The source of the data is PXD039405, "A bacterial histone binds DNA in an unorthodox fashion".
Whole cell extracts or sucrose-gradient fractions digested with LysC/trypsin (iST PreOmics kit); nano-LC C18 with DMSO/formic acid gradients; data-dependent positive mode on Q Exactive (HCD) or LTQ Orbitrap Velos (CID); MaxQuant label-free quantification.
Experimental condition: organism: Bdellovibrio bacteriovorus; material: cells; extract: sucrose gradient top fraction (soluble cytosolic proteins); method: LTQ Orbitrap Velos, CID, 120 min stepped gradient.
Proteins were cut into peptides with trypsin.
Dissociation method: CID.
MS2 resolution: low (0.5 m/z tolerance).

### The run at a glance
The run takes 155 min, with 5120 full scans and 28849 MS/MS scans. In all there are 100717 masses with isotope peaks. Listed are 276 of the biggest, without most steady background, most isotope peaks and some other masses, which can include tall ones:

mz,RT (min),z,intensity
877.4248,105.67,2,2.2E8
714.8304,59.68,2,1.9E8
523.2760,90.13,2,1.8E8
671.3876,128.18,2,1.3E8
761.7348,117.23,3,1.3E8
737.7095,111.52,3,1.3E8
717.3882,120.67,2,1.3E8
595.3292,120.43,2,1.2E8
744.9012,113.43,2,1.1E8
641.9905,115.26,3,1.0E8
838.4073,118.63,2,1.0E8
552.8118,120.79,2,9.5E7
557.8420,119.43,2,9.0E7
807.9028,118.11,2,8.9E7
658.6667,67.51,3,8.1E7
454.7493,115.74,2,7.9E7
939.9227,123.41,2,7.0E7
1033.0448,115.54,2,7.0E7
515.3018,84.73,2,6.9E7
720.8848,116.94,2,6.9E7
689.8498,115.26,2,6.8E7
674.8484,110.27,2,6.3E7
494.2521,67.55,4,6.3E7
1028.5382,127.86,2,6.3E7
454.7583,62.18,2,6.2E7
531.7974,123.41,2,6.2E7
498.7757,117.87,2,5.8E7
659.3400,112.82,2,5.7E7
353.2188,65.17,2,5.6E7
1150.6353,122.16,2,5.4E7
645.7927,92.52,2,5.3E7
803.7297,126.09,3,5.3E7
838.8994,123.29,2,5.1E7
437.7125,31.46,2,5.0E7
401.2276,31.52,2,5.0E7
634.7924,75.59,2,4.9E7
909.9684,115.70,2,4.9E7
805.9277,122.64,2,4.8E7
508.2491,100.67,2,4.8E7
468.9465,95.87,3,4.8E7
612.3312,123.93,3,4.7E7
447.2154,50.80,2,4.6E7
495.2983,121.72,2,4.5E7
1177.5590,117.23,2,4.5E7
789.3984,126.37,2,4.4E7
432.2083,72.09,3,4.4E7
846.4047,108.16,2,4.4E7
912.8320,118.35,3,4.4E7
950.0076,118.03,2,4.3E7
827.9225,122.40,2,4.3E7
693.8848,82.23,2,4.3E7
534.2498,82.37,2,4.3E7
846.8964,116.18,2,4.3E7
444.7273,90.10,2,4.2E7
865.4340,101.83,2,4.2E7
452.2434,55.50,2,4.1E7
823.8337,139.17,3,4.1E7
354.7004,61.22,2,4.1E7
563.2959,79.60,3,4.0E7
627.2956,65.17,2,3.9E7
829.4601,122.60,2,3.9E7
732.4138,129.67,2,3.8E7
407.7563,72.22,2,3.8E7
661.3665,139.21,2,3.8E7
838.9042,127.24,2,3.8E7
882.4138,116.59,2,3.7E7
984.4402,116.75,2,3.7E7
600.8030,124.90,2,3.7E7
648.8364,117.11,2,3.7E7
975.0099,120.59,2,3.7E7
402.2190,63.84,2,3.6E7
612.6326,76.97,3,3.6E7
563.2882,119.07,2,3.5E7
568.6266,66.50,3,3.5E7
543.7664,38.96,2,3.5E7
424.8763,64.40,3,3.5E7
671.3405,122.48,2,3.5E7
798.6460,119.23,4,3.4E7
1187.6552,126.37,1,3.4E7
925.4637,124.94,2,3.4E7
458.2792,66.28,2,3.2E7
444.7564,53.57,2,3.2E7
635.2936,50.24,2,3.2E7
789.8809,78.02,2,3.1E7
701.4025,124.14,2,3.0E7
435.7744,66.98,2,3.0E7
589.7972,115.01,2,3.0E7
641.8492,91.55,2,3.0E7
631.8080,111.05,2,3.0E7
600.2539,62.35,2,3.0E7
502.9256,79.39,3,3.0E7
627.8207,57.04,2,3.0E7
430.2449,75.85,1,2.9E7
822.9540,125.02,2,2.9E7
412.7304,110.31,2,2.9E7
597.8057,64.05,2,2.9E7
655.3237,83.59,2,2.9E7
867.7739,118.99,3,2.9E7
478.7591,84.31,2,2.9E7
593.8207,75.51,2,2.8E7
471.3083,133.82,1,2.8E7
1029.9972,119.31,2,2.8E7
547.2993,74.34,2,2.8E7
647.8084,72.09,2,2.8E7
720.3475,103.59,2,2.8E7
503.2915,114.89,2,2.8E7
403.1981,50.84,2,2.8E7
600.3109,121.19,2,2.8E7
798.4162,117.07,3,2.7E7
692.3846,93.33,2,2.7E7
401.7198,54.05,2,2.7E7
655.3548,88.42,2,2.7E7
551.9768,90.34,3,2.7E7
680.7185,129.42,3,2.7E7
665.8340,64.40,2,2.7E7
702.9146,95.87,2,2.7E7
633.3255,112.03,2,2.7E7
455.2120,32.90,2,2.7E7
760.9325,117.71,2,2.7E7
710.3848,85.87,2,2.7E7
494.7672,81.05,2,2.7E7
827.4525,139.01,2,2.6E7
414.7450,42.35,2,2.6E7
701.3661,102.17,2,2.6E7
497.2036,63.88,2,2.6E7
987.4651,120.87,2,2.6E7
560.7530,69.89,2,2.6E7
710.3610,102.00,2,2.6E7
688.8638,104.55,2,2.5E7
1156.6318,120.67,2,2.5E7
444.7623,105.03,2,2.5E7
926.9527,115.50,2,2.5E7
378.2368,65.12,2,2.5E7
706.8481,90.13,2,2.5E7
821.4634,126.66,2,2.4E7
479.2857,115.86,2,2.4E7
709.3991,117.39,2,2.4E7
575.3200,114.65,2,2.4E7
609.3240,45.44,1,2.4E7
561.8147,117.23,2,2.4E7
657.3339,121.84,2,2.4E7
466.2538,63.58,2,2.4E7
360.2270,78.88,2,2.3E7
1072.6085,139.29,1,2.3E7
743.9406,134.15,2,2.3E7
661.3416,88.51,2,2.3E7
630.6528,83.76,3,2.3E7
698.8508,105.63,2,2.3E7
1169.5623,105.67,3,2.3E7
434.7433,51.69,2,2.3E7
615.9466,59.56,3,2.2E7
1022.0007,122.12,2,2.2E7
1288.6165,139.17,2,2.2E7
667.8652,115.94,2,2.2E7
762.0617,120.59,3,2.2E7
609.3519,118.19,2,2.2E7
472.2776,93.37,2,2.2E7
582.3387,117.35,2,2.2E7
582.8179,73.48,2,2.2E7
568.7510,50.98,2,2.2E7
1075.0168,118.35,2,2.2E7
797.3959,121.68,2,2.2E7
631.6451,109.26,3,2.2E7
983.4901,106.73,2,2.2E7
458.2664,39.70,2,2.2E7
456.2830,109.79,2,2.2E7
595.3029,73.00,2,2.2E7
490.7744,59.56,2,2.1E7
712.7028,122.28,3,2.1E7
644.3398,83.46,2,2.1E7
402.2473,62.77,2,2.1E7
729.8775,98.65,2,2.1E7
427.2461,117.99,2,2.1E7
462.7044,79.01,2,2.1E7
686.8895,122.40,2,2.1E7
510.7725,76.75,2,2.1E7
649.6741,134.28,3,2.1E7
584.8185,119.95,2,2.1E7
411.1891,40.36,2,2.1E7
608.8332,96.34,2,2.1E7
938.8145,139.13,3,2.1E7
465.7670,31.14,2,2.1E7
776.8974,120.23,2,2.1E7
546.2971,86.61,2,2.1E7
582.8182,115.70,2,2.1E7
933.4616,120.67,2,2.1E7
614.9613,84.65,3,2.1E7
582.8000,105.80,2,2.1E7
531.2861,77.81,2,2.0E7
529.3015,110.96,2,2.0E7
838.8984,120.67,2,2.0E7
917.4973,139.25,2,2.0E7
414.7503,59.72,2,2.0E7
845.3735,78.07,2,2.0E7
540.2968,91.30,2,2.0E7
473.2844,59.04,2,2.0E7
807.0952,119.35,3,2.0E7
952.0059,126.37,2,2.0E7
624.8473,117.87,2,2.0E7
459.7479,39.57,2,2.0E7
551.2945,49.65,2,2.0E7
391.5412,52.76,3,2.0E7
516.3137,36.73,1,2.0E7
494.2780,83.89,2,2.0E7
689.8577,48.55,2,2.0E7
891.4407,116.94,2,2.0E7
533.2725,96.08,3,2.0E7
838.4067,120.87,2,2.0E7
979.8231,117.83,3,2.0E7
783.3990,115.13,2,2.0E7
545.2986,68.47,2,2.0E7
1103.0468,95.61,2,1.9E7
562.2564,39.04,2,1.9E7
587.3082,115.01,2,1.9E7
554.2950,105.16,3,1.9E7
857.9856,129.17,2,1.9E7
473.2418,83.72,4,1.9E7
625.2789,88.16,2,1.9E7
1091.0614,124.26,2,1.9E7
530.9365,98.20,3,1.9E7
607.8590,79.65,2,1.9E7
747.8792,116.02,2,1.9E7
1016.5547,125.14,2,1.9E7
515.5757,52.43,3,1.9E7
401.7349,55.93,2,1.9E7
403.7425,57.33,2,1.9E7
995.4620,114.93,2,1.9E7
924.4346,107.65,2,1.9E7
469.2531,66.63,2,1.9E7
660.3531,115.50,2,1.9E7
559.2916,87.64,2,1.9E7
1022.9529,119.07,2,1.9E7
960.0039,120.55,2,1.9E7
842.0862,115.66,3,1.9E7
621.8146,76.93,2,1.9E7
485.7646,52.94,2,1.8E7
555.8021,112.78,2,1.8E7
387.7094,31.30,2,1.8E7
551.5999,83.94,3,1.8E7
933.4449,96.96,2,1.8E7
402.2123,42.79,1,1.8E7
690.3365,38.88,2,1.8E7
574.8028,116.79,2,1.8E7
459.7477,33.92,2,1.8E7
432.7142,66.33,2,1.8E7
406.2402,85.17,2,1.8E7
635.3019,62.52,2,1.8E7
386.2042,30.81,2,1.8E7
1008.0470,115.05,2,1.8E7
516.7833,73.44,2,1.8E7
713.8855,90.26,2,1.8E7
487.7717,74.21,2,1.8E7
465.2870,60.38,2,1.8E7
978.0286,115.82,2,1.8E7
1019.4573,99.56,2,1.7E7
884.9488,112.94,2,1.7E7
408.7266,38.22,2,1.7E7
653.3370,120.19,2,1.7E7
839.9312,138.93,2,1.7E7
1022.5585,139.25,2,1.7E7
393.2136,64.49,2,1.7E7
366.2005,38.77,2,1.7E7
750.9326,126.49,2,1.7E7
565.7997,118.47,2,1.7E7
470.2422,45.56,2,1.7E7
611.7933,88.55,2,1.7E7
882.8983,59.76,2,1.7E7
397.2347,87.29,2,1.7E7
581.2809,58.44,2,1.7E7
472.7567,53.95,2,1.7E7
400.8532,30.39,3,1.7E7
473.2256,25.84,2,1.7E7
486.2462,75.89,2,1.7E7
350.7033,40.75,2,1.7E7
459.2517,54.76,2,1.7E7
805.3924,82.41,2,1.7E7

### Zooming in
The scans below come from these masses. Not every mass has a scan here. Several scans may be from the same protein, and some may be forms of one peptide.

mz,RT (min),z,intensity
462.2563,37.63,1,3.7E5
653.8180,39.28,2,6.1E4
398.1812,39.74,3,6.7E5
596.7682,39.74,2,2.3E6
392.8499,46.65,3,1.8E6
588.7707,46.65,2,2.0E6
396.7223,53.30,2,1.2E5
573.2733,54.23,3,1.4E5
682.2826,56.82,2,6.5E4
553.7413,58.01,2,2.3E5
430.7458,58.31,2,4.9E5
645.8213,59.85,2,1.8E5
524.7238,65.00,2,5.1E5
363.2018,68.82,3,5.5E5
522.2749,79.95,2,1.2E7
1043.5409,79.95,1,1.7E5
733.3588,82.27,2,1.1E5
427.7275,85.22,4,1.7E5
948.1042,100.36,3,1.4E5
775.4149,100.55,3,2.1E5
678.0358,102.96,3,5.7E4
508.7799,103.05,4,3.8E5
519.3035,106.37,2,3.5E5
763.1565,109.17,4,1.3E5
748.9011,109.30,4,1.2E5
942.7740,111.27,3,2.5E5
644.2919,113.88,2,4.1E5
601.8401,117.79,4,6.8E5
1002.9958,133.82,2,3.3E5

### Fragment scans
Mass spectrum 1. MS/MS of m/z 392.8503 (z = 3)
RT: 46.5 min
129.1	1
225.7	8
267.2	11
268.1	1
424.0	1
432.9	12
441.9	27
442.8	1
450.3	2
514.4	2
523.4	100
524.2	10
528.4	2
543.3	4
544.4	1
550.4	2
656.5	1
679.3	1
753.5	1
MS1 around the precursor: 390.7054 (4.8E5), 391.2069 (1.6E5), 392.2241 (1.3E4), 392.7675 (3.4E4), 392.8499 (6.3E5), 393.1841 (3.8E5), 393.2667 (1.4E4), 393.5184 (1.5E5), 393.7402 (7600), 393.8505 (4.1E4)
Labelled peaks:
225.7: y3^2
267.2: a2
432.9: y7-H2O^2
441.9: y7^2
450.3: y3
514.4: y8-H2O^2
523.4: y8^2
753.5: y6
Call: MYETSDFRK
Chance of being right: 0.99
Runners-up: -

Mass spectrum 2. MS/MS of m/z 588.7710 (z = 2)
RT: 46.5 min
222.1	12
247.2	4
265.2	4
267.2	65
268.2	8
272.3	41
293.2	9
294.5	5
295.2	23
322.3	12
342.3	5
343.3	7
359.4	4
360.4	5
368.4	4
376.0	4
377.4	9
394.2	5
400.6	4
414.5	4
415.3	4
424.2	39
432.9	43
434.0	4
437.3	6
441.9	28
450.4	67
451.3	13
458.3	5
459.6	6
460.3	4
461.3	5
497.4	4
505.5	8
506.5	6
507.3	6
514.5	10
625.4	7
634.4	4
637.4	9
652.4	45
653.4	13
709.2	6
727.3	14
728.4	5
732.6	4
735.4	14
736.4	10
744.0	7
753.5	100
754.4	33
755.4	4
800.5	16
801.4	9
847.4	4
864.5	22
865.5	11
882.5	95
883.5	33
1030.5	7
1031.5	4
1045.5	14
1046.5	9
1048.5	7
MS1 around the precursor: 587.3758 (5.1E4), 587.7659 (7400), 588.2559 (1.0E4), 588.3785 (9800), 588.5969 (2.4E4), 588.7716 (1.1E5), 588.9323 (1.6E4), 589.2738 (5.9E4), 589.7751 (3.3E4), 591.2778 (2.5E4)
The same neutral mass as scan 1, at another charge and at about the same time. The peaks in common include that scan's y3, y6 and y7^2.
Labelled peaks:
267.2: a2
295.2: b2
377.4: y6^2
424.2: b3
432.9: y7-H2O^2
441.9: y7^2
450.4: y3
451.3: y3 13C
507.3: b4-H2O
514.5: y8-H2O^2
634.4: y5-H2O
652.4: y5
653.4: y5 13C
709.2: b6-H2O
727.3: b6
728.4: b6 13C
735.4: y6-H2O
753.5: y6
754.4: y6 13C
864.5: y7-H2O
882.5: y7
883.5: y7 13C
1030.5: b8
1031.5: b8 13C
1045.5: y8
1046.5: y8 13C
Call: MYETSDFRK
Chance of being right: 0.99
Runners-up: -

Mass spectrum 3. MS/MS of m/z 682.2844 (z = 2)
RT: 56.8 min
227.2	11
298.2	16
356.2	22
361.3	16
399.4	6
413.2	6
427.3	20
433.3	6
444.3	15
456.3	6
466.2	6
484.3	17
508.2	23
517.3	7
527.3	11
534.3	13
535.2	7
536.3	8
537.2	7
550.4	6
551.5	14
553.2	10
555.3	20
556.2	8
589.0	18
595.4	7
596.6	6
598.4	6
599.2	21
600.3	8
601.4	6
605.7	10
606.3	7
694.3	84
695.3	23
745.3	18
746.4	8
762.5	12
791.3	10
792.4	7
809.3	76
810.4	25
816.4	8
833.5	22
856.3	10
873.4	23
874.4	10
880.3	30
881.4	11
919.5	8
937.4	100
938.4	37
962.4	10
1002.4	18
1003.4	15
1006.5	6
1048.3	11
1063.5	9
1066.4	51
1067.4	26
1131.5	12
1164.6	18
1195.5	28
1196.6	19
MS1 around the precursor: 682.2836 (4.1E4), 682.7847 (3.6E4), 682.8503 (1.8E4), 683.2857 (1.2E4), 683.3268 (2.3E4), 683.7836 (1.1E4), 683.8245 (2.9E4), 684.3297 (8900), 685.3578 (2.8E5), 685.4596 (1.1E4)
Labelled peaks:
298.2: b3
361.3: y2
427.3: b4
456.3: a5
466.2: b5-H2O
484.3: b5
508.2: y3
527.3: a6
555.3: b6
556.2: b6 13C
598.4: y10^2
694.3: y5
695.3: y5 13C
791.3: y6-H2O
809.3: y6
810.4: y6 13C
856.3: b9
880.3: y7
881.4: y7 13C
937.4: y8
938.4: y8 13C
1066.4: y9
1067.4: y9 13C
1195.5: y10
1196.6: y10 13C
Call: APEEGADGEM[Oxidation]WR
Chance of being right: 0.99
Runners-up: -

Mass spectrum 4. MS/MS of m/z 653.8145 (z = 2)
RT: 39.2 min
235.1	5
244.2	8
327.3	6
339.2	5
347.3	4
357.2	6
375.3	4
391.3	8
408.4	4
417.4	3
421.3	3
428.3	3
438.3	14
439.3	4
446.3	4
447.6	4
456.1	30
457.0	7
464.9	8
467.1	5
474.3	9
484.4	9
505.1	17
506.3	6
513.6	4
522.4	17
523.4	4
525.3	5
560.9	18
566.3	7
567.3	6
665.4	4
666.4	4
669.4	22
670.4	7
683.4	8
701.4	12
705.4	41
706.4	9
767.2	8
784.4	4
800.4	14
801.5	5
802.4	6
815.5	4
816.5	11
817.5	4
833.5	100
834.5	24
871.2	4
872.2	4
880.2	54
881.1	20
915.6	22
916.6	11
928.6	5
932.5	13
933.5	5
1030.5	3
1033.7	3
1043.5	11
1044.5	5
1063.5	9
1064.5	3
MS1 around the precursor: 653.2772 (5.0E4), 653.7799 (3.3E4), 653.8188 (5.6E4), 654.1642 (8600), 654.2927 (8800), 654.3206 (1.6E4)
Labelled peaks:
244.2: y2
357.2: b4-H2O
375.3: b4
391.3: y3
417.4: y7^2
446.3: a5
456.1: b5-H2O
457.0: b5-H2O 13C
474.3: b5
505.1: y4
506.3: y4 13C
560.9: y10^2
683.4: b7-H2O
701.4: b7
705.4: y6
706.4: y6 13C
784.4: b8-H2O
802.4: b8
815.5: y7-H2O
816.5: y7-NH3
817.5: y7-NH3 13C
833.5: y7
834.5: y7 13C
932.5: y8
933.5: y8 13C
1033.7: y9
1063.5: b10
1064.5: b10 13C
Call: GESTVQVTNM[Oxidation]PK
Chance of being right: 0.90
Runners-up: -

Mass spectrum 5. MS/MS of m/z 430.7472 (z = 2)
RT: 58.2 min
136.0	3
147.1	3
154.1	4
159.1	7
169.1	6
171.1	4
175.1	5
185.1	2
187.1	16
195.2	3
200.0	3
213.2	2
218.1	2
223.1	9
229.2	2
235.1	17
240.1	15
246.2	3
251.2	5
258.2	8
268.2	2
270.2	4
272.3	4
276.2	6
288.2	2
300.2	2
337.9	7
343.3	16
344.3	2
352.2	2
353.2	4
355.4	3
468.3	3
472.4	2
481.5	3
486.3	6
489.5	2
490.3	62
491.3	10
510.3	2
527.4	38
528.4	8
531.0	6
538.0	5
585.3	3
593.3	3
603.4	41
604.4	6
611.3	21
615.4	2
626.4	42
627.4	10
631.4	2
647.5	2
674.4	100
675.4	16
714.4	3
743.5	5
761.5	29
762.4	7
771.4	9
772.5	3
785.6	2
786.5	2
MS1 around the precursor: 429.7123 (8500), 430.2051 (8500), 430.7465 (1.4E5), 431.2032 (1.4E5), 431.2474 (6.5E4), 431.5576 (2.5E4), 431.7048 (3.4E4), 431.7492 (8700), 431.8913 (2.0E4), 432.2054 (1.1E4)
Labelled peaks:
159.1: a2
169.1: b2-H2O
175.1: y1
187.1: b2
240.1: b3-H2O
276.2: y2
343.3: a4
353.2: b4-H2O
468.3: b5-H2O
486.3: b5
490.3: y4
491.3: y4 13C
603.4: y5
604.4: y5 13C
674.4: y6
675.4: y6 13C
743.5: y7-H2O
761.5: y7
762.4: y7 13C
Call: VSALDVTR
Chance of being right: 0.99
Runners-up: -

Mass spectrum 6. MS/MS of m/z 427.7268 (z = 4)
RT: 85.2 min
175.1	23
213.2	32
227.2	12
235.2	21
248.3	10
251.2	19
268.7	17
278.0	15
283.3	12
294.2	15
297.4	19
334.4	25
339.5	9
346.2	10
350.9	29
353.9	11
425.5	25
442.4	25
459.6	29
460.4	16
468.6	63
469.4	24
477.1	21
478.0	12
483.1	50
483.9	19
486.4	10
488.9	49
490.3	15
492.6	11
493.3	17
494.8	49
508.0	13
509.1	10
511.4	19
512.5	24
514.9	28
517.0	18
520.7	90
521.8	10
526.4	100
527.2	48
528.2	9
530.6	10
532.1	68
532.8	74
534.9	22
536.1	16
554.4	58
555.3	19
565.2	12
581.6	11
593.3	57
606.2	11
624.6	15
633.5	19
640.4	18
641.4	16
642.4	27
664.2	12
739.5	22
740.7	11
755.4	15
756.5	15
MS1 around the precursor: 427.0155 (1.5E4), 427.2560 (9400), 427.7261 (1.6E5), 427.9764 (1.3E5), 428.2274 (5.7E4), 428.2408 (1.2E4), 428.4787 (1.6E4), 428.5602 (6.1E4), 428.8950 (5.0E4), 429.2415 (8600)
Labelled peaks:
175.1: y1
213.2: y3^2
227.2: b2
294.2: y2-H2O
346.2: b3-H2O
425.5: y3
442.4: b7^2
494.8: y12^3
511.4: b4
534.9: y9^2
554.4: y4
555.3: y4 13C
640.4: b5
642.4: b11^2
755.4: b6
Call: ILHFEDQTGLEIHR
Chance of being right: 0.99
Runners-up: -

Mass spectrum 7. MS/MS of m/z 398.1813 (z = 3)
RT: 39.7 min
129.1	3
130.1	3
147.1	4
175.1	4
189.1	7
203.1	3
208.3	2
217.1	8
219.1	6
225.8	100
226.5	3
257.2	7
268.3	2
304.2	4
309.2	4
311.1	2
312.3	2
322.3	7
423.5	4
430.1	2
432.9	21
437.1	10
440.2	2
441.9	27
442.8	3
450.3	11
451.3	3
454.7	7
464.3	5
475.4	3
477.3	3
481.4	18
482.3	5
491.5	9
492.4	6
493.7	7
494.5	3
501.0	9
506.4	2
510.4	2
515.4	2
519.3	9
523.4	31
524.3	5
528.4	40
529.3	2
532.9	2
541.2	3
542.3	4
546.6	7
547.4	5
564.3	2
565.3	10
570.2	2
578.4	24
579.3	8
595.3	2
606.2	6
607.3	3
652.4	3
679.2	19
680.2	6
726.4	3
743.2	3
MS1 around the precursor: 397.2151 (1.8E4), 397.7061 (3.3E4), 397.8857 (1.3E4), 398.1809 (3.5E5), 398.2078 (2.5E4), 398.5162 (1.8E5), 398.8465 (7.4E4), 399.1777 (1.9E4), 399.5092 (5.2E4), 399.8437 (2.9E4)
Against scan 1, the neutral mass is about 15.99 Da heavier. Recurring here: that scan's y3, y3^2, y7^2 and y8^2.
Labelled peaks:
147.1: y1
225.8: y3^2
311.1: b2
432.9: y7-H2O^2
440.2: b3
441.9: y7^2
450.3: y3
451.3: y3 13C
523.4: y8^2
541.2: b4
565.3: y4
652.4: y5
743.2: b6
Call: M[Oxidation]YETSDFRK
Chance of being right: 0.95
Runners-up: -

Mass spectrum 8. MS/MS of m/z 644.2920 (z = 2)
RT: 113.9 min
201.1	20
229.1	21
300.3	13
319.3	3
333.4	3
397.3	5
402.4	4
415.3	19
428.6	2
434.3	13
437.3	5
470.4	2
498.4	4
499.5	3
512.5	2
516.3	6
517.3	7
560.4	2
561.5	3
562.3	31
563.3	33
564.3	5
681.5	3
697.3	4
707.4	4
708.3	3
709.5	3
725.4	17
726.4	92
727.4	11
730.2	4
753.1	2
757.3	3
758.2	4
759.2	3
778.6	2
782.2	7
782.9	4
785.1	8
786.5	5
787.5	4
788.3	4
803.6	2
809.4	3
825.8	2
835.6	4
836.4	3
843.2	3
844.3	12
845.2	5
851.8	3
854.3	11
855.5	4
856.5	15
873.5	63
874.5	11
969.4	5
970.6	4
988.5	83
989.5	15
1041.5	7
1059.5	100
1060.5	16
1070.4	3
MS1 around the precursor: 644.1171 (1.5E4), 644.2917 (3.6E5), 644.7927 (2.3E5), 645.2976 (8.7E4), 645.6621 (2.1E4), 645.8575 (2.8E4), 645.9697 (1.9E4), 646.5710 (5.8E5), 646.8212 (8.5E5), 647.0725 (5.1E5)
Labelled peaks:
201.1: a2 or y2-NH3
229.1: b2
300.3: b3
319.3: y3
397.3: b4-H2O
415.3: b4
434.3: y4
437.3: y7^2
562.3: b5
563.3: y5
564.3: y5 13C
707.4: b6-H2O
725.4: b6
726.4: y6
727.4: y6 13C
854.3: b7
856.5: y7-NH3
873.5: y7
874.5: y7 13C
969.4: b8
988.5: y8
989.5: y8 13C
1041.5: y9-H2O
1059.5: y9
1060.5: y9 13C
1070.4: b9
Call: DLADFYEDTAK
Chance of being right: 0.99
Runners-up: -

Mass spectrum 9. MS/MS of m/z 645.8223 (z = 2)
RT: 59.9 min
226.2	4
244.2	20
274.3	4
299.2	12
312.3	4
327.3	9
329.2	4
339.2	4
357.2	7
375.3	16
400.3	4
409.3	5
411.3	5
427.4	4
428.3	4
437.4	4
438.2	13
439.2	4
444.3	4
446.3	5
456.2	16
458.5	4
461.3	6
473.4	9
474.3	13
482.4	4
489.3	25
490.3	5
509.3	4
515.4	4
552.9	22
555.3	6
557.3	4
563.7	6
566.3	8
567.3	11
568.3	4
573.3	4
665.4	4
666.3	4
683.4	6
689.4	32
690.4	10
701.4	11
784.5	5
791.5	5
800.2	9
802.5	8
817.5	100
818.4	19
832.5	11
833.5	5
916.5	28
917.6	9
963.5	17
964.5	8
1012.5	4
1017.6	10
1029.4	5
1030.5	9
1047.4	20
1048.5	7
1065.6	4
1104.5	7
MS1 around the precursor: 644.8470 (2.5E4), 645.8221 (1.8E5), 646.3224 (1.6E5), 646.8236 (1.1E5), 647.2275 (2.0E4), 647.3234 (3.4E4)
Against scan 4, the neutral mass is about 15.98 Da lighter. Recurring here: that scan's b5, b7, b8 and y2. Shifted by that mass, divided by the ion's charge: that scan's b10 to 1047.4, y4 to 489.3, y6 to 689.4, y7 to 817.5, y7^2 to 409.3.
Labelled peaks:
226.2: y2-H2O
244.2: y2
375.3: y3 or b4
409.3: y7^2
446.3: a5
456.2: b5-H2O
474.3: b5
489.3: y4
490.3: y4 13C
509.3: y9^2
552.9: y10^2
573.3: y5-NH3
683.4: b7-H2O
689.4: y6
690.4: y6 13C
701.4: b7
784.5: b8-H2O
802.5: b8
817.5: y7
818.4: y7 13C
916.5: b9 or y8
1017.6: y9
1030.5: b10-NH3
1047.4: b10
1048.5: b10 13C
1104.5: y10
Call: GESTVQVTNMPK
Chance of being right: 0.99
Runners-up: -

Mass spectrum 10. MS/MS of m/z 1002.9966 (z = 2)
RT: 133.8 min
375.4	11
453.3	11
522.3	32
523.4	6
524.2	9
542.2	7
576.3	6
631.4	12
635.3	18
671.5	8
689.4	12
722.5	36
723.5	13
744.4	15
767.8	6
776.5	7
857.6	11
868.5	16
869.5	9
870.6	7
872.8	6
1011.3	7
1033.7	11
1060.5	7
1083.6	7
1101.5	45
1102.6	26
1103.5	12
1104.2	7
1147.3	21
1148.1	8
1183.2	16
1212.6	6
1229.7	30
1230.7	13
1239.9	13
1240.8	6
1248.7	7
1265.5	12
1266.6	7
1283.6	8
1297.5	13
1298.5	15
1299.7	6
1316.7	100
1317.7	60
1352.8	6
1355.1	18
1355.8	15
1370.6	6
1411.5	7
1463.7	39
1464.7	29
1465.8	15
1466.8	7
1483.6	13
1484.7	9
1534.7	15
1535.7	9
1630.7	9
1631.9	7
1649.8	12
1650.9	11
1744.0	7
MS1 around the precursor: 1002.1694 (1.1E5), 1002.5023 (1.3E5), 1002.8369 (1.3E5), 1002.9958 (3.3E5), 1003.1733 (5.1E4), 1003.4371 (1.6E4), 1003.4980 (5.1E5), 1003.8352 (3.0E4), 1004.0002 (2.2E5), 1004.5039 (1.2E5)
Labelled peaks:
375.4: y3
453.3: b4-H2O
522.3: y4
523.4: y4 13C
524.2: b5-H2O
542.2: b5
635.3: y5
671.5: b6-H2O
689.4: b6
722.5: y6
723.5: y6 13C
767.8: y13^2
776.5: b7
868.5: y7-NH3
869.5: y7-NH3 13C
1083.6: y9-H2O
1101.5: y9
1102.6: y9 13C
1212.6: y10-NH3
1229.7: y10
1230.7: y10 13C
1265.5: b11-H2O
1283.6: b11
1316.7: y11
1317.7: y11 13C
1370.6: b12
1463.7: y12
1464.7: y12 13C
1483.6: b13
1484.7: b13 13C
1534.7: y13
1535.7: y13 13C
1630.7: b14
1649.8: y14
1650.9: y14 13C
1744.0: b15
Call: EILDAFSQESYSLFLDK
Chance of being right: 0.99
Runners-up: -

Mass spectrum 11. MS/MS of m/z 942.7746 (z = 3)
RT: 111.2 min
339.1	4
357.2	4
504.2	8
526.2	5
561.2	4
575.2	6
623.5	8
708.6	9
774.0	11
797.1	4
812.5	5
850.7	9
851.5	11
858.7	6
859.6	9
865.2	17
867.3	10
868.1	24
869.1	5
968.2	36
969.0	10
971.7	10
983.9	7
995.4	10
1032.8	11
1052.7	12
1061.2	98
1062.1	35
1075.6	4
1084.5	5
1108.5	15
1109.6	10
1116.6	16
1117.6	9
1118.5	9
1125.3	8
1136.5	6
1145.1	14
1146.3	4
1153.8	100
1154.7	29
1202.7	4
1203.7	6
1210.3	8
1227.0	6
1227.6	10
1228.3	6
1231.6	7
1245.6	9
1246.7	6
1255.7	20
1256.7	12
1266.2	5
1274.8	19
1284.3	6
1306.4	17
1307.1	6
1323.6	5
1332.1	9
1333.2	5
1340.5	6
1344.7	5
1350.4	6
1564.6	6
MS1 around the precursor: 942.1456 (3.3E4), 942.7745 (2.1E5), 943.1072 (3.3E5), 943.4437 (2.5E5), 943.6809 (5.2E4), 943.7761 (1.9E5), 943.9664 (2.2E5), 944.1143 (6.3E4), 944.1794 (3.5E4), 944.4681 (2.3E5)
Labelled peaks:
357.2: b4-NH3
504.2: b5-NH3
561.2: b6-NH3
575.2: y5
623.5: y10^2
708.6: y12^2
774.0: y13^2
867.3: y7
868.1: y15^2
968.2: y17^2
971.7: b19-H2O^2
995.4: y8
1032.8: y18^2
1061.2: y19^2
1075.6: b11-NH3
1108.5: y9
1109.6: y9 13C
1125.3: y20^2
1153.8: y21^2
1227.0: y22^2
1245.6: y10
1246.7: y10 13C
1255.7: y23^2
1274.8: b24-H2O^2
1306.4: y24^2
1564.6: b16-NH3
Call: QSTGFGQGESISTMGLHLQYENAENK
Chance of being right: 0.99
Runners-up: -

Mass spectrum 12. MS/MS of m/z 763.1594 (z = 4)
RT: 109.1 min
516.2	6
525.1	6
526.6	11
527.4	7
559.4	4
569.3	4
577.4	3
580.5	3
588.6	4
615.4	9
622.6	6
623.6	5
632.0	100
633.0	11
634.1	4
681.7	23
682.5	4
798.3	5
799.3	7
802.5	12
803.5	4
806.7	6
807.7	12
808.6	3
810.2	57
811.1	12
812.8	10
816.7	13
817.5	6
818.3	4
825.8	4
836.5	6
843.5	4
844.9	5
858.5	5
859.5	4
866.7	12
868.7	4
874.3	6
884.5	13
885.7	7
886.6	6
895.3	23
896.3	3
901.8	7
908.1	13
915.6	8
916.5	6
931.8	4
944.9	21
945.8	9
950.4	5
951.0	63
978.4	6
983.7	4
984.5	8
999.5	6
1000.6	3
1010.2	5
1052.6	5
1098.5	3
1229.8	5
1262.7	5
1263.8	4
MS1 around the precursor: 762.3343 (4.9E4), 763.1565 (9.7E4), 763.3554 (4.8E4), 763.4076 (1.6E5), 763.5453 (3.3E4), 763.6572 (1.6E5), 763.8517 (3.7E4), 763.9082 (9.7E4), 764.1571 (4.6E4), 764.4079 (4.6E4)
Labelled peaks:
559.4: y5
615.4: b6
681.7: y12^2
802.5: y7
803.5: y7 13C
807.7: b16-H2O^2
810.2: y15^2
812.8: y23^3
816.7: b16^2
866.7: y16^2
884.5: b9
885.7: b9 13C
895.3: y17^2
908.1: y25^3
915.6: y8
916.5: y8 13C
951.0: y27^3
1010.2: y19^2
1052.6: y9
1262.7: y11
1263.8: y11 13C
Call: VTGATK[Carbamidomethyl]PATM[Oxidation]ETGLTVGVPLHINEGDVLR
Chance of being right: 0.80
Runners-up: -

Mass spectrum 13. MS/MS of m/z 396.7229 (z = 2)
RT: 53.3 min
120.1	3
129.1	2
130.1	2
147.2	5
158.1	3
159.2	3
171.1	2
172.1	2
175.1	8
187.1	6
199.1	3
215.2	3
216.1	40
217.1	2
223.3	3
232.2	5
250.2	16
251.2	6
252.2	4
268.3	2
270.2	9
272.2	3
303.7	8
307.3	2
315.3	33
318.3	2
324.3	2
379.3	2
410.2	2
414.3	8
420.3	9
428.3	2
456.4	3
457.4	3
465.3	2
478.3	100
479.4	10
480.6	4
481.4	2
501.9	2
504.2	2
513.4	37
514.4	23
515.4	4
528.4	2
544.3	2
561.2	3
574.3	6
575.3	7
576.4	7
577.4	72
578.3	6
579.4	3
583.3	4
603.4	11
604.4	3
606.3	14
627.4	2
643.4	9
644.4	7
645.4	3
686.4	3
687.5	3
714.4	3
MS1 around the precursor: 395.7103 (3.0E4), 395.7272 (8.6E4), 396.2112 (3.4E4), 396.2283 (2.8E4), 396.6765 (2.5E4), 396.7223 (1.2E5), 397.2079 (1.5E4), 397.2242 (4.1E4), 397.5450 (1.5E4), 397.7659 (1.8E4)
Labelled peaks:
120.1: immonium F
158.1: y1-NH3
175.1: y1
199.1: b2-NH3
215.2: y2-NH3
216.1: b2
232.2: y2
315.3: b3
379.3: y3
414.3: b4
478.3: y4
479.4: y4 13C
544.3: b5-NH3
577.4: y5
578.3: y5 13C
Call: TNVVFGR
Chance of being right: 0.98
Runners-up: -

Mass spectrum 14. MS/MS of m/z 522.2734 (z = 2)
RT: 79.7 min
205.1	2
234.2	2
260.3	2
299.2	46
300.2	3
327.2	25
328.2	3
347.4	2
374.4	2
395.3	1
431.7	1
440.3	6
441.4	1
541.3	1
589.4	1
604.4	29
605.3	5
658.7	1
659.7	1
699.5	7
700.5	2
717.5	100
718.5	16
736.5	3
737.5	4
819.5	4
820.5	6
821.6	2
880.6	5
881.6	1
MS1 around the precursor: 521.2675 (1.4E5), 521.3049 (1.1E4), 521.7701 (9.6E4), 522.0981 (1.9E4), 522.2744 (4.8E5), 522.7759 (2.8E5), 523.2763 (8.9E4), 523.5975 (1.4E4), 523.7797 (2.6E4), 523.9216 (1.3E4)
Labelled peaks:
299.2: a2
327.2: b2
440.3: b3
441.4: b3 13C
604.4: y5
605.3: y5 13C
699.5: y6-H2O
717.5: y6
718.5: y6 13C
Call: YYLTENLK
Chance of being right: 0.99
Runners-up: -

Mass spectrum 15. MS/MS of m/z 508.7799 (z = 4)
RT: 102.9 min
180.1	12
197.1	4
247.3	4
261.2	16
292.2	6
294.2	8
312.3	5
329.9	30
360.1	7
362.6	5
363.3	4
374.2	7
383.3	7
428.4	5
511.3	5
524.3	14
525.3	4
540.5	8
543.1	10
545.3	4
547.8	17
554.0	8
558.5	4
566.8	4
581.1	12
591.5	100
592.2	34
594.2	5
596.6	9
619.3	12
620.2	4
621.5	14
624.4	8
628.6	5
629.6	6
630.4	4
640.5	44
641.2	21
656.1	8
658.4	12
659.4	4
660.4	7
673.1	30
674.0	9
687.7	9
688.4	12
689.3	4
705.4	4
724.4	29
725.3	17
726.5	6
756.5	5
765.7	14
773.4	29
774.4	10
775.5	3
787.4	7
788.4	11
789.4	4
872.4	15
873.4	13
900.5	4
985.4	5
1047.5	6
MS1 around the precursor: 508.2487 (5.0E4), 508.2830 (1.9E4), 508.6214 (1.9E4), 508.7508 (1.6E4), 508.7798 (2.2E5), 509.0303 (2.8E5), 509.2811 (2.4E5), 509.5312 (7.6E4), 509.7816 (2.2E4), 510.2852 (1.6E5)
Labelled peaks:
261.2: b2
329.9: y5^2
374.2: b3
383.3: y3
511.3: y4
524.3: b9^2
543.1: y9^2
581.1: b10^2
591.5: y15^3
596.6: b15^3
621.5: b11-H2O^2
624.4: y10^2
640.5: y16^3 or y5-H2O
658.4: y5
659.4: y5 13C
673.1: y11^2
687.7: b12^2
688.4: b6
689.3: b6 13C
765.7: y13^2
773.4: y6
774.4: y6 13C
872.4: y7
1047.5: b9
Call: IM[Oxidation]LEGKPYVIVDFQHVK
Chance of being right: 0.99
Runners-up: -

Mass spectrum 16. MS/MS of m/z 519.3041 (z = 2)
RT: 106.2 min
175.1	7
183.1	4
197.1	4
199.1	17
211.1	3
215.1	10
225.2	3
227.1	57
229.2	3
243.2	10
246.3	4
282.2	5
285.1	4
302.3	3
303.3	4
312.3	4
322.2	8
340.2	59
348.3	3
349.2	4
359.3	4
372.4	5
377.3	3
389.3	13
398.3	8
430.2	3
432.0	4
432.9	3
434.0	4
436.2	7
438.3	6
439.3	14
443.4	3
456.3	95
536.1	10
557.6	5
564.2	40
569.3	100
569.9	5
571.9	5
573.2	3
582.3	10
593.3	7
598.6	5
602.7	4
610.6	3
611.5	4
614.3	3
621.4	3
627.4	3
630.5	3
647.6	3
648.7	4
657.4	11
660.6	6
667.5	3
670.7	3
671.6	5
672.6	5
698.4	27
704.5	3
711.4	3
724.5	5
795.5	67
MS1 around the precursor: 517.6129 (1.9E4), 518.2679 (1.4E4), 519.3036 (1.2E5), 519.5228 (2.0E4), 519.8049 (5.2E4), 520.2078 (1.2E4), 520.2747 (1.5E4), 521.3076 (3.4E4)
Labelled peaks:
175.1: y1
215.1: a2
225.2: b2-H2O
243.2: b2
246.3: y2
312.3: a3
322.2: b3-H2O
340.2: b3
359.3: y3
389.3: y7-H2O^2
439.3: y4-NH3
456.3: y4
569.3: y5
582.3: b5
698.4: y6
795.5: y7
Call: ELPELPIAR
Chance of being right: 0.99
Runners-up: -

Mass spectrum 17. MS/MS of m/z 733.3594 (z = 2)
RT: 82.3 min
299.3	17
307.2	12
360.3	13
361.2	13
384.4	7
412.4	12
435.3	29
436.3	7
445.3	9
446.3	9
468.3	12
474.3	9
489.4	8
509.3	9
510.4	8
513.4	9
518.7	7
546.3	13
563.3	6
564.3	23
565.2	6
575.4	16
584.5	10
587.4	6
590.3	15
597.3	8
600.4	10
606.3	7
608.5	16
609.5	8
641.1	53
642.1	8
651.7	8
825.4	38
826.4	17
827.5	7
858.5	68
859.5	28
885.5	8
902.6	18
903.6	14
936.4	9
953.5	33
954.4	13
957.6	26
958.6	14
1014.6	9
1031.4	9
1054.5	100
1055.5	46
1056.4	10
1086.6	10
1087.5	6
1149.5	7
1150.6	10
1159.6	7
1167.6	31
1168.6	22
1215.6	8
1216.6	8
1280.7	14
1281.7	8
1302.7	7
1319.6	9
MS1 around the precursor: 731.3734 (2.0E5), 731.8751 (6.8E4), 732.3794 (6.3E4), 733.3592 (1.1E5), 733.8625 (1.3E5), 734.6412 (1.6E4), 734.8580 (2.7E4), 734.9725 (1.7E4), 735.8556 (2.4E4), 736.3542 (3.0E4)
Labelled peaks:
299.3: b3
307.2: y2
360.3: y3-H2O
384.4: a4
412.4: b4
435.3: y4
436.3: y4 13C
513.4: b5
518.7: y9-H2O^2
546.3: y5-H2O
564.3: y5
565.2: y5 13C
584.5: y10^2
641.1: y11^2
825.4: y7
826.4: y7 13C
885.5: b8-NH3
902.6: b8
936.4: y8-NH3
953.5: y8
954.4: y8 13C
1014.6: b9-NH3
1031.4: b9
1054.5: y9
1055.5: y9 13C
1149.5: y10-H2O
1159.6: b11
1167.6: y10
1168.6: y10 13C
1280.7: y11
1281.7: y11 13C
1302.7: b12-NH3
1319.6: b12
Call: GQLLTQNFEGAC[Carbamidomethyl]K
Chance of being right: 0.99
Runners-up: -

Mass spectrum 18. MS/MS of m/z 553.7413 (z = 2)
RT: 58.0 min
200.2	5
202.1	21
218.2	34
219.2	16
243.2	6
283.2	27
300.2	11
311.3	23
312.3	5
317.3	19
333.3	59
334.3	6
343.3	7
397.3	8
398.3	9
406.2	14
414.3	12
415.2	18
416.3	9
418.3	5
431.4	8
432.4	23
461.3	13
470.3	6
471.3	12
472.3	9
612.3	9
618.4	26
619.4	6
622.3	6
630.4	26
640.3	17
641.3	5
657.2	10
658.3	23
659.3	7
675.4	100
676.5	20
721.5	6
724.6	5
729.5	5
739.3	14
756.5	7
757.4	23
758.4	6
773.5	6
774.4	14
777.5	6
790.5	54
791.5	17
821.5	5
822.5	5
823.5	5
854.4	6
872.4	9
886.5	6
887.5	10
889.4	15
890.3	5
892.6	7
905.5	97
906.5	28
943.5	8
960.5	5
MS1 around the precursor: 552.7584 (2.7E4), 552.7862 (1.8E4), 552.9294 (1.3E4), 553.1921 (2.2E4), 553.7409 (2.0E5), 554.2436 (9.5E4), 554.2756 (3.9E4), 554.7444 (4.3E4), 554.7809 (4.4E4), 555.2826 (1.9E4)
Labelled peaks:
200.2: y2-H2O
202.1: b2
218.2: y2
300.2: b3-NH3
317.3: b3
333.3: y3
414.3: y4-H2O or b4-H2O
415.2: b4-NH3
432.4: y4
471.3: b5-H2O
618.4: y5
619.4: y5 13C
658.3: b6-NH3
659.3: b6-NH3 13C
675.4: y6
676.5: y6 13C
756.5: b7-H2O
757.4: b7-NH3
758.4: b7-NH3 13C
774.4: b7
790.5: y7
791.5: y7 13C
872.4: b8-NH3
887.5: y8-H2O
889.4: b8
890.3: b8 13C
905.5: y8
906.5: y8 13C
943.5: b9-NH3
960.5: b9
Call: SNDDGWVDAK
Chance of being right: 0.99
Runners-up: -

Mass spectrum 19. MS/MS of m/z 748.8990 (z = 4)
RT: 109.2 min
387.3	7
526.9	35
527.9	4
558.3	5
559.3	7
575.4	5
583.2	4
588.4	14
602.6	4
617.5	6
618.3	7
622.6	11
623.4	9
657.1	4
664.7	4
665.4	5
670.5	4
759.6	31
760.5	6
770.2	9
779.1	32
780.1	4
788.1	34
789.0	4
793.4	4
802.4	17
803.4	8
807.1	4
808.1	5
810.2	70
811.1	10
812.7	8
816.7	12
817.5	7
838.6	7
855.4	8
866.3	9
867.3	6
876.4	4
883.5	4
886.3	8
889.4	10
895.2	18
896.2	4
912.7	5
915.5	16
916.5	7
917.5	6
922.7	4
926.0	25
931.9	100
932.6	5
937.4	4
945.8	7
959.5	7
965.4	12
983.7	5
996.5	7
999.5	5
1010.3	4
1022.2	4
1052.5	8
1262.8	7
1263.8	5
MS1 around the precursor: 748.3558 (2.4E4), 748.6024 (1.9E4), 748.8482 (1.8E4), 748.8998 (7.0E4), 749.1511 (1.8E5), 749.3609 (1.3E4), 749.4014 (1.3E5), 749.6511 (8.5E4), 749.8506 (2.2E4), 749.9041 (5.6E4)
Labelled peaks:
387.3: y3
526.9: y9^2
558.3: b6
559.3: y5
759.6: y14^2
779.1: b16-H2O^2
788.1: b16^2
802.4: y7
803.4: y7 13C
810.2: y15^2
816.7: b17^2
866.3: b18^2 or y16^2
886.3: y17-H2O^2 or y17-NH3^2
895.2: y17^2
915.5: y8
916.5: y8 13C
931.9: y27^3
945.8: y18^2
965.4: y28^3
1010.3: y19^2
1052.5: y9
1262.8: y11
1263.8: y11 13C
Call: VTGATKPATM[Oxidation]ETGLTVGVPLHINEGDVLR
Chance of being right: 0.99
Runners-up: -

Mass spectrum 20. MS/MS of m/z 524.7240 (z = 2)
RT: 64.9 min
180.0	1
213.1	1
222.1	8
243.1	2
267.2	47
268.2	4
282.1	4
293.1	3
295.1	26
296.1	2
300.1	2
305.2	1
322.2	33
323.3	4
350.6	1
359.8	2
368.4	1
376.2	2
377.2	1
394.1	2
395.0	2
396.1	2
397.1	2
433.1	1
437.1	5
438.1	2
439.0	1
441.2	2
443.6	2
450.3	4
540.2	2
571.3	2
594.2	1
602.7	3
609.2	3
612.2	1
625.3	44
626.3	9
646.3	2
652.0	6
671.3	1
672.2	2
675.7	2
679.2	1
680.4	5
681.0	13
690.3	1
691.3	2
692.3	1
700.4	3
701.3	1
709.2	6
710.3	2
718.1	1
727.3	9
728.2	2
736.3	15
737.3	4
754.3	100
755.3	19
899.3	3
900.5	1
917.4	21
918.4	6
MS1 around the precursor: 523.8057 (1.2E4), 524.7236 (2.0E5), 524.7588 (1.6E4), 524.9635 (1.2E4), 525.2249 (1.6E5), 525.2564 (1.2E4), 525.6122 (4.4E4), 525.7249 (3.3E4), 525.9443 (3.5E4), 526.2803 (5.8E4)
Relative to scan 2, the neutral mass is about 128.09 Da lighter. Shared peaks include that scan's b2 and b6. Shifted by that mass: scan 2's y3 to 322.2 (y2 here), y6 to 625.3 (y5 here), y7 to 754.3 (y6 here), y8 to 917.4 (y7 here).
Labelled peaks:
267.2: a2
295.1: b2
322.2: y2
437.1: y3
438.1: y3 13C
625.3: y5
626.3: y5 13C
709.2: b6-H2O
710.3: b6-H2O 13C
727.3: b6
728.2: b6 13C
736.3: y6-H2O
754.3: y6
755.3: y6 13C
899.3: y7-H2O
917.4: y7
918.4: y7 13C
Call: MYETSDFR
Chance of being right: 0.99
Runners-up: -

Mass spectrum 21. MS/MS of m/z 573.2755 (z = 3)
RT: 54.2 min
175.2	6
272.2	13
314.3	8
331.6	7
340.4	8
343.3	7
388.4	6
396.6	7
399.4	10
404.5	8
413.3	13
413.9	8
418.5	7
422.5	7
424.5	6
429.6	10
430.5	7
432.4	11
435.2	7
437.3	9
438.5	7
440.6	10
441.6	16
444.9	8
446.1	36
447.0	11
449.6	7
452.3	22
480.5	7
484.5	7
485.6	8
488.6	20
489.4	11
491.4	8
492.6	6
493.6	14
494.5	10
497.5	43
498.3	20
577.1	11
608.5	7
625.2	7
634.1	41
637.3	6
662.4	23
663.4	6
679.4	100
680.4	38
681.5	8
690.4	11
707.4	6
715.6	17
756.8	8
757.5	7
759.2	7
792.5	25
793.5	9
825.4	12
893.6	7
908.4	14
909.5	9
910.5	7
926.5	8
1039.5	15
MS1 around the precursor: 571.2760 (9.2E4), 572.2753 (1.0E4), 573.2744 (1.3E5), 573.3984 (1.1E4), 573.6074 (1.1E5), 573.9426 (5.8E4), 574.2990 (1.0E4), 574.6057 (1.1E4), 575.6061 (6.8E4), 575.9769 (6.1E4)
Labelled peaks:
175.2: y1
272.2: y2-NH3
413.3: b7^2
435.2: y3-NH3
452.3: y3
577.1: b10^2
634.1: b11^2
662.4: b6
663.4: b6 13C
679.4: y5
680.4: y5 13C
690.4: y11^2
715.6: b12^2
792.5: y6
793.5: y6 13C
825.4: b7
893.6: y7
908.4: b8-H2O
909.5: b8-H2O 13C
926.5: b8
1039.5: b9
Call: SNHHGEYTLINYNR
Chance of being right: 0.99
Runners-up: -

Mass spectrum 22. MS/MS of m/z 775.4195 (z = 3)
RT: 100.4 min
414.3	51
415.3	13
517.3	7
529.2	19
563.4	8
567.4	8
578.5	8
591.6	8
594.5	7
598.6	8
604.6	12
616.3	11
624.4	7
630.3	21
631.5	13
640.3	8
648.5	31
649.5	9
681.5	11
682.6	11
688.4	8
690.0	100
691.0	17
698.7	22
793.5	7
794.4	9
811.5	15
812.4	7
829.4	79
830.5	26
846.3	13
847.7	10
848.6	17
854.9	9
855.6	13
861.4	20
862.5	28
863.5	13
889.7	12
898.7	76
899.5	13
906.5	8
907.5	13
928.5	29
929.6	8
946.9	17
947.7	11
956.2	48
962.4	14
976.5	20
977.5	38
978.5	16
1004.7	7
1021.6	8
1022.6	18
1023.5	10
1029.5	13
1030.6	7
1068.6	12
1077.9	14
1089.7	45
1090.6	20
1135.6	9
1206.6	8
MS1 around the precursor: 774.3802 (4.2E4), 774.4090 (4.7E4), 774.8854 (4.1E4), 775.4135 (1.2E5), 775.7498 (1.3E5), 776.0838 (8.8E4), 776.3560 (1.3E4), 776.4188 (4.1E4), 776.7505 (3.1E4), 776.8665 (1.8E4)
Labelled peaks:
414.3: y4
415.3: y4 13C
517.3: b5
529.2: y5
616.3: b6
630.3: y6
648.5: b12^2
690.0: b13-H2O^2
811.5: y8-H2O
829.4: y8
830.5: y8 13C
854.9: y16^2
898.7: b17^2
928.5: y9
929.6: y9 13C
956.2: b18^2
1004.7: b19^2
1029.5: y10
1030.6: y10 13C
1068.6: b10 or y20-H2O^2
1077.9: y20^2
1089.7: b21^2
Call: AVAC[Carbamidomethyl]DVPK[Carbamidomethyl]AVNLTVAQTDPGIK
Chance of being right: 0.65
Runners-up: -

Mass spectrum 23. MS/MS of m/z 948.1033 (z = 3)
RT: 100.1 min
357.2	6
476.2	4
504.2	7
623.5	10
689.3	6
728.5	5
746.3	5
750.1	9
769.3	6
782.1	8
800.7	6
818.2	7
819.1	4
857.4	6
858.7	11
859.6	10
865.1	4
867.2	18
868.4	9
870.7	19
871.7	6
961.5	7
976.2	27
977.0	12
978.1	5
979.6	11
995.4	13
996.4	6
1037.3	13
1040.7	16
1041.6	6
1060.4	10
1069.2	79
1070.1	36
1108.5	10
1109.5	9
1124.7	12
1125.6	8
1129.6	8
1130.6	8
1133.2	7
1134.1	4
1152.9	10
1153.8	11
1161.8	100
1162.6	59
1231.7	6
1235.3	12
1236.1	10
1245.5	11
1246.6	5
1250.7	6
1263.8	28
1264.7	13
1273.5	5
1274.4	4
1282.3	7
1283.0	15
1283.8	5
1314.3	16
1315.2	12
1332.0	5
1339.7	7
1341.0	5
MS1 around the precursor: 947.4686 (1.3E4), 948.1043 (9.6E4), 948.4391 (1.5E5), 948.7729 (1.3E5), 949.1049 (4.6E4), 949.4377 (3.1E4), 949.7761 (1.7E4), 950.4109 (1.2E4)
Against scan 11, the neutral mass is about 15.99 Da heavier. The peaks in common include that scan's y8, y9, y10 and y10^2. Moved by the same mass, divided by the ion's charge: that scan's y13^2 to 782.1, y17^2 to 976.2, y18^2 to 1040.7, y19^2 to 1069.2, y20^2 to 1133.2.
Labelled peaks:
357.2: b4-NH3
504.2: b5-NH3
623.5: y10^2
689.3: b7-NH3
746.3: b8-NH3
782.1: y13^2
976.2: y17^2
979.6: b19-H2O^2
995.4: y8
996.4: y8 13C
1040.7: y18^2
1069.2: y19^2
1108.5: y9
1133.2: y20^2
1161.8: y21^2
1235.3: y22^2
1245.5: y10
1246.6: y10 13C
1263.8: y23^2
1283.0: b24-NH3^2 or b24-H2O^2
1314.3: y24^2
1339.7: b25-H2O^2
Call: QSTGFGQGESISTM[Oxidation]GLHLQYENAENK
Chance of being right: 0.99
Runners-up: -

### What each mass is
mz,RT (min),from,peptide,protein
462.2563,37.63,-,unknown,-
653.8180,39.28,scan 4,GESTVQVTNM[Oxidation]PK,Peptidase C1A papain C-terminal domain-containing protein (Q6MRJ5)
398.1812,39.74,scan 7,M[Oxidation]YETSDFRK,efp
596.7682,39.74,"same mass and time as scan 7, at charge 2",M[Oxidation]YETSDFRK,efp
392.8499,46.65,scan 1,MYETSDFRK,efp
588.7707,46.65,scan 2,MYETSDFRK,efp
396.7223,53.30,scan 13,TNVVFGR,Alginate export domain-containing protein (Q6MI29)
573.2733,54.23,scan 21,SNHHGEYTLINYNR,gatB
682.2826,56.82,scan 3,APEEGADGEM[Oxidation]WR,Peptidase C1A papain C-terminal domain-containing protein (Q6MRJ5)
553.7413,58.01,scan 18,SNDDGWVDAK,Peptidase C1A papain C-terminal domain-containing protein (Q6MRJ5)
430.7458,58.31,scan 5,VSALDVTR,Peptidase C1A papain C-terminal domain-containing protein (Q6MRJ5)
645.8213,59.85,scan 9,GESTVQVTNMPK,Peptidase C1A papain C-terminal domain-containing protein (Q6MRJ5)
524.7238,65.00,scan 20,MYETSDFR,efp
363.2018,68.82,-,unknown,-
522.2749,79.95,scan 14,YYLTENLK,efp
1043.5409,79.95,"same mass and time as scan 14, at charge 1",YYLTENLK,efp
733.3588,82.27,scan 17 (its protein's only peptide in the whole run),GQLLTQNFEGAC[Carbamidomethyl]K,esd (rests on one peptide)
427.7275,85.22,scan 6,ILHFEDQTGLEIHR,nadB
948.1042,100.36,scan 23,QSTGFGQGESISTM[Oxidation]GLHLQYENAENK,Alginate export domain-containing protein (Q6MI29)
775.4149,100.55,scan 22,AVAC[Carbamidomethyl]DVPK[Carbamidomethyl]AVNLTVAQTDPGIK (uncertain),"efp, if the peptide is right"
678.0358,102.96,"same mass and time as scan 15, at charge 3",IM[Oxidation]LEGKPYVIVDFQHVK,efp
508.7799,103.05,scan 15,IM[Oxidation]LEGKPYVIVDFQHVK,efp
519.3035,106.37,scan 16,ELPELPIAR,gatB
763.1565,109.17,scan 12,VTGATK[Carbamidomethyl]PATM[Oxidation]ETGLTVGVPLHINEGDVLR (uncertain),"efp, if the peptide is right"
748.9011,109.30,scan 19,VTGATKPATM[Oxidation]ETGLTVGVPLHINEGDVLR,efp
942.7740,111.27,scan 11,QSTGFGQGESISTMGLHLQYENAENK,Alginate export domain-containing protein (Q6MI29)
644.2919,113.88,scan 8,DLADFYEDTAK,gatB
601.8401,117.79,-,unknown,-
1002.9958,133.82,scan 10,EILDAFSQESYSLFLDK,Peptidase C1A papain C-terminal domain-containing protein (Q6MRJ5)

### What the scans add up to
- Scans 1, 2, 7, 14, 15, 19 and 20: 5 peptides of Elongation factor P (efp, Q6MKB4). These scans cover residues 1-9, 13-29, 103-110 and 145-173 of its 188 residues. Scans 12 and 22 may belong here too.
- Scans 3, 4, 5, 9, 10 and 18: 5 peptides of Peptidase C1A papain C-terminal domain-containing protein (Bd0084, Q6MRJ5). These scans cover residues 39-50, 91-98, 102-113, 210-226 and 344-353 of its 373 residues.
- Scans 8, 16 and 21: 3 peptides of Aspartyl/glutamyl-tRNA(Asn/Gln) amidotransferase subunit B (gatB, P61341). These scans cover residues 133-146, 294-302 and 325-335 of its 477 residues.
- Scans 11, 13 and 23: 2 peptides of Alginate export domain-containing protein (Bd3348, Q6MI29). These scans cover residues 186-211 and 255-261 of its 476 residues.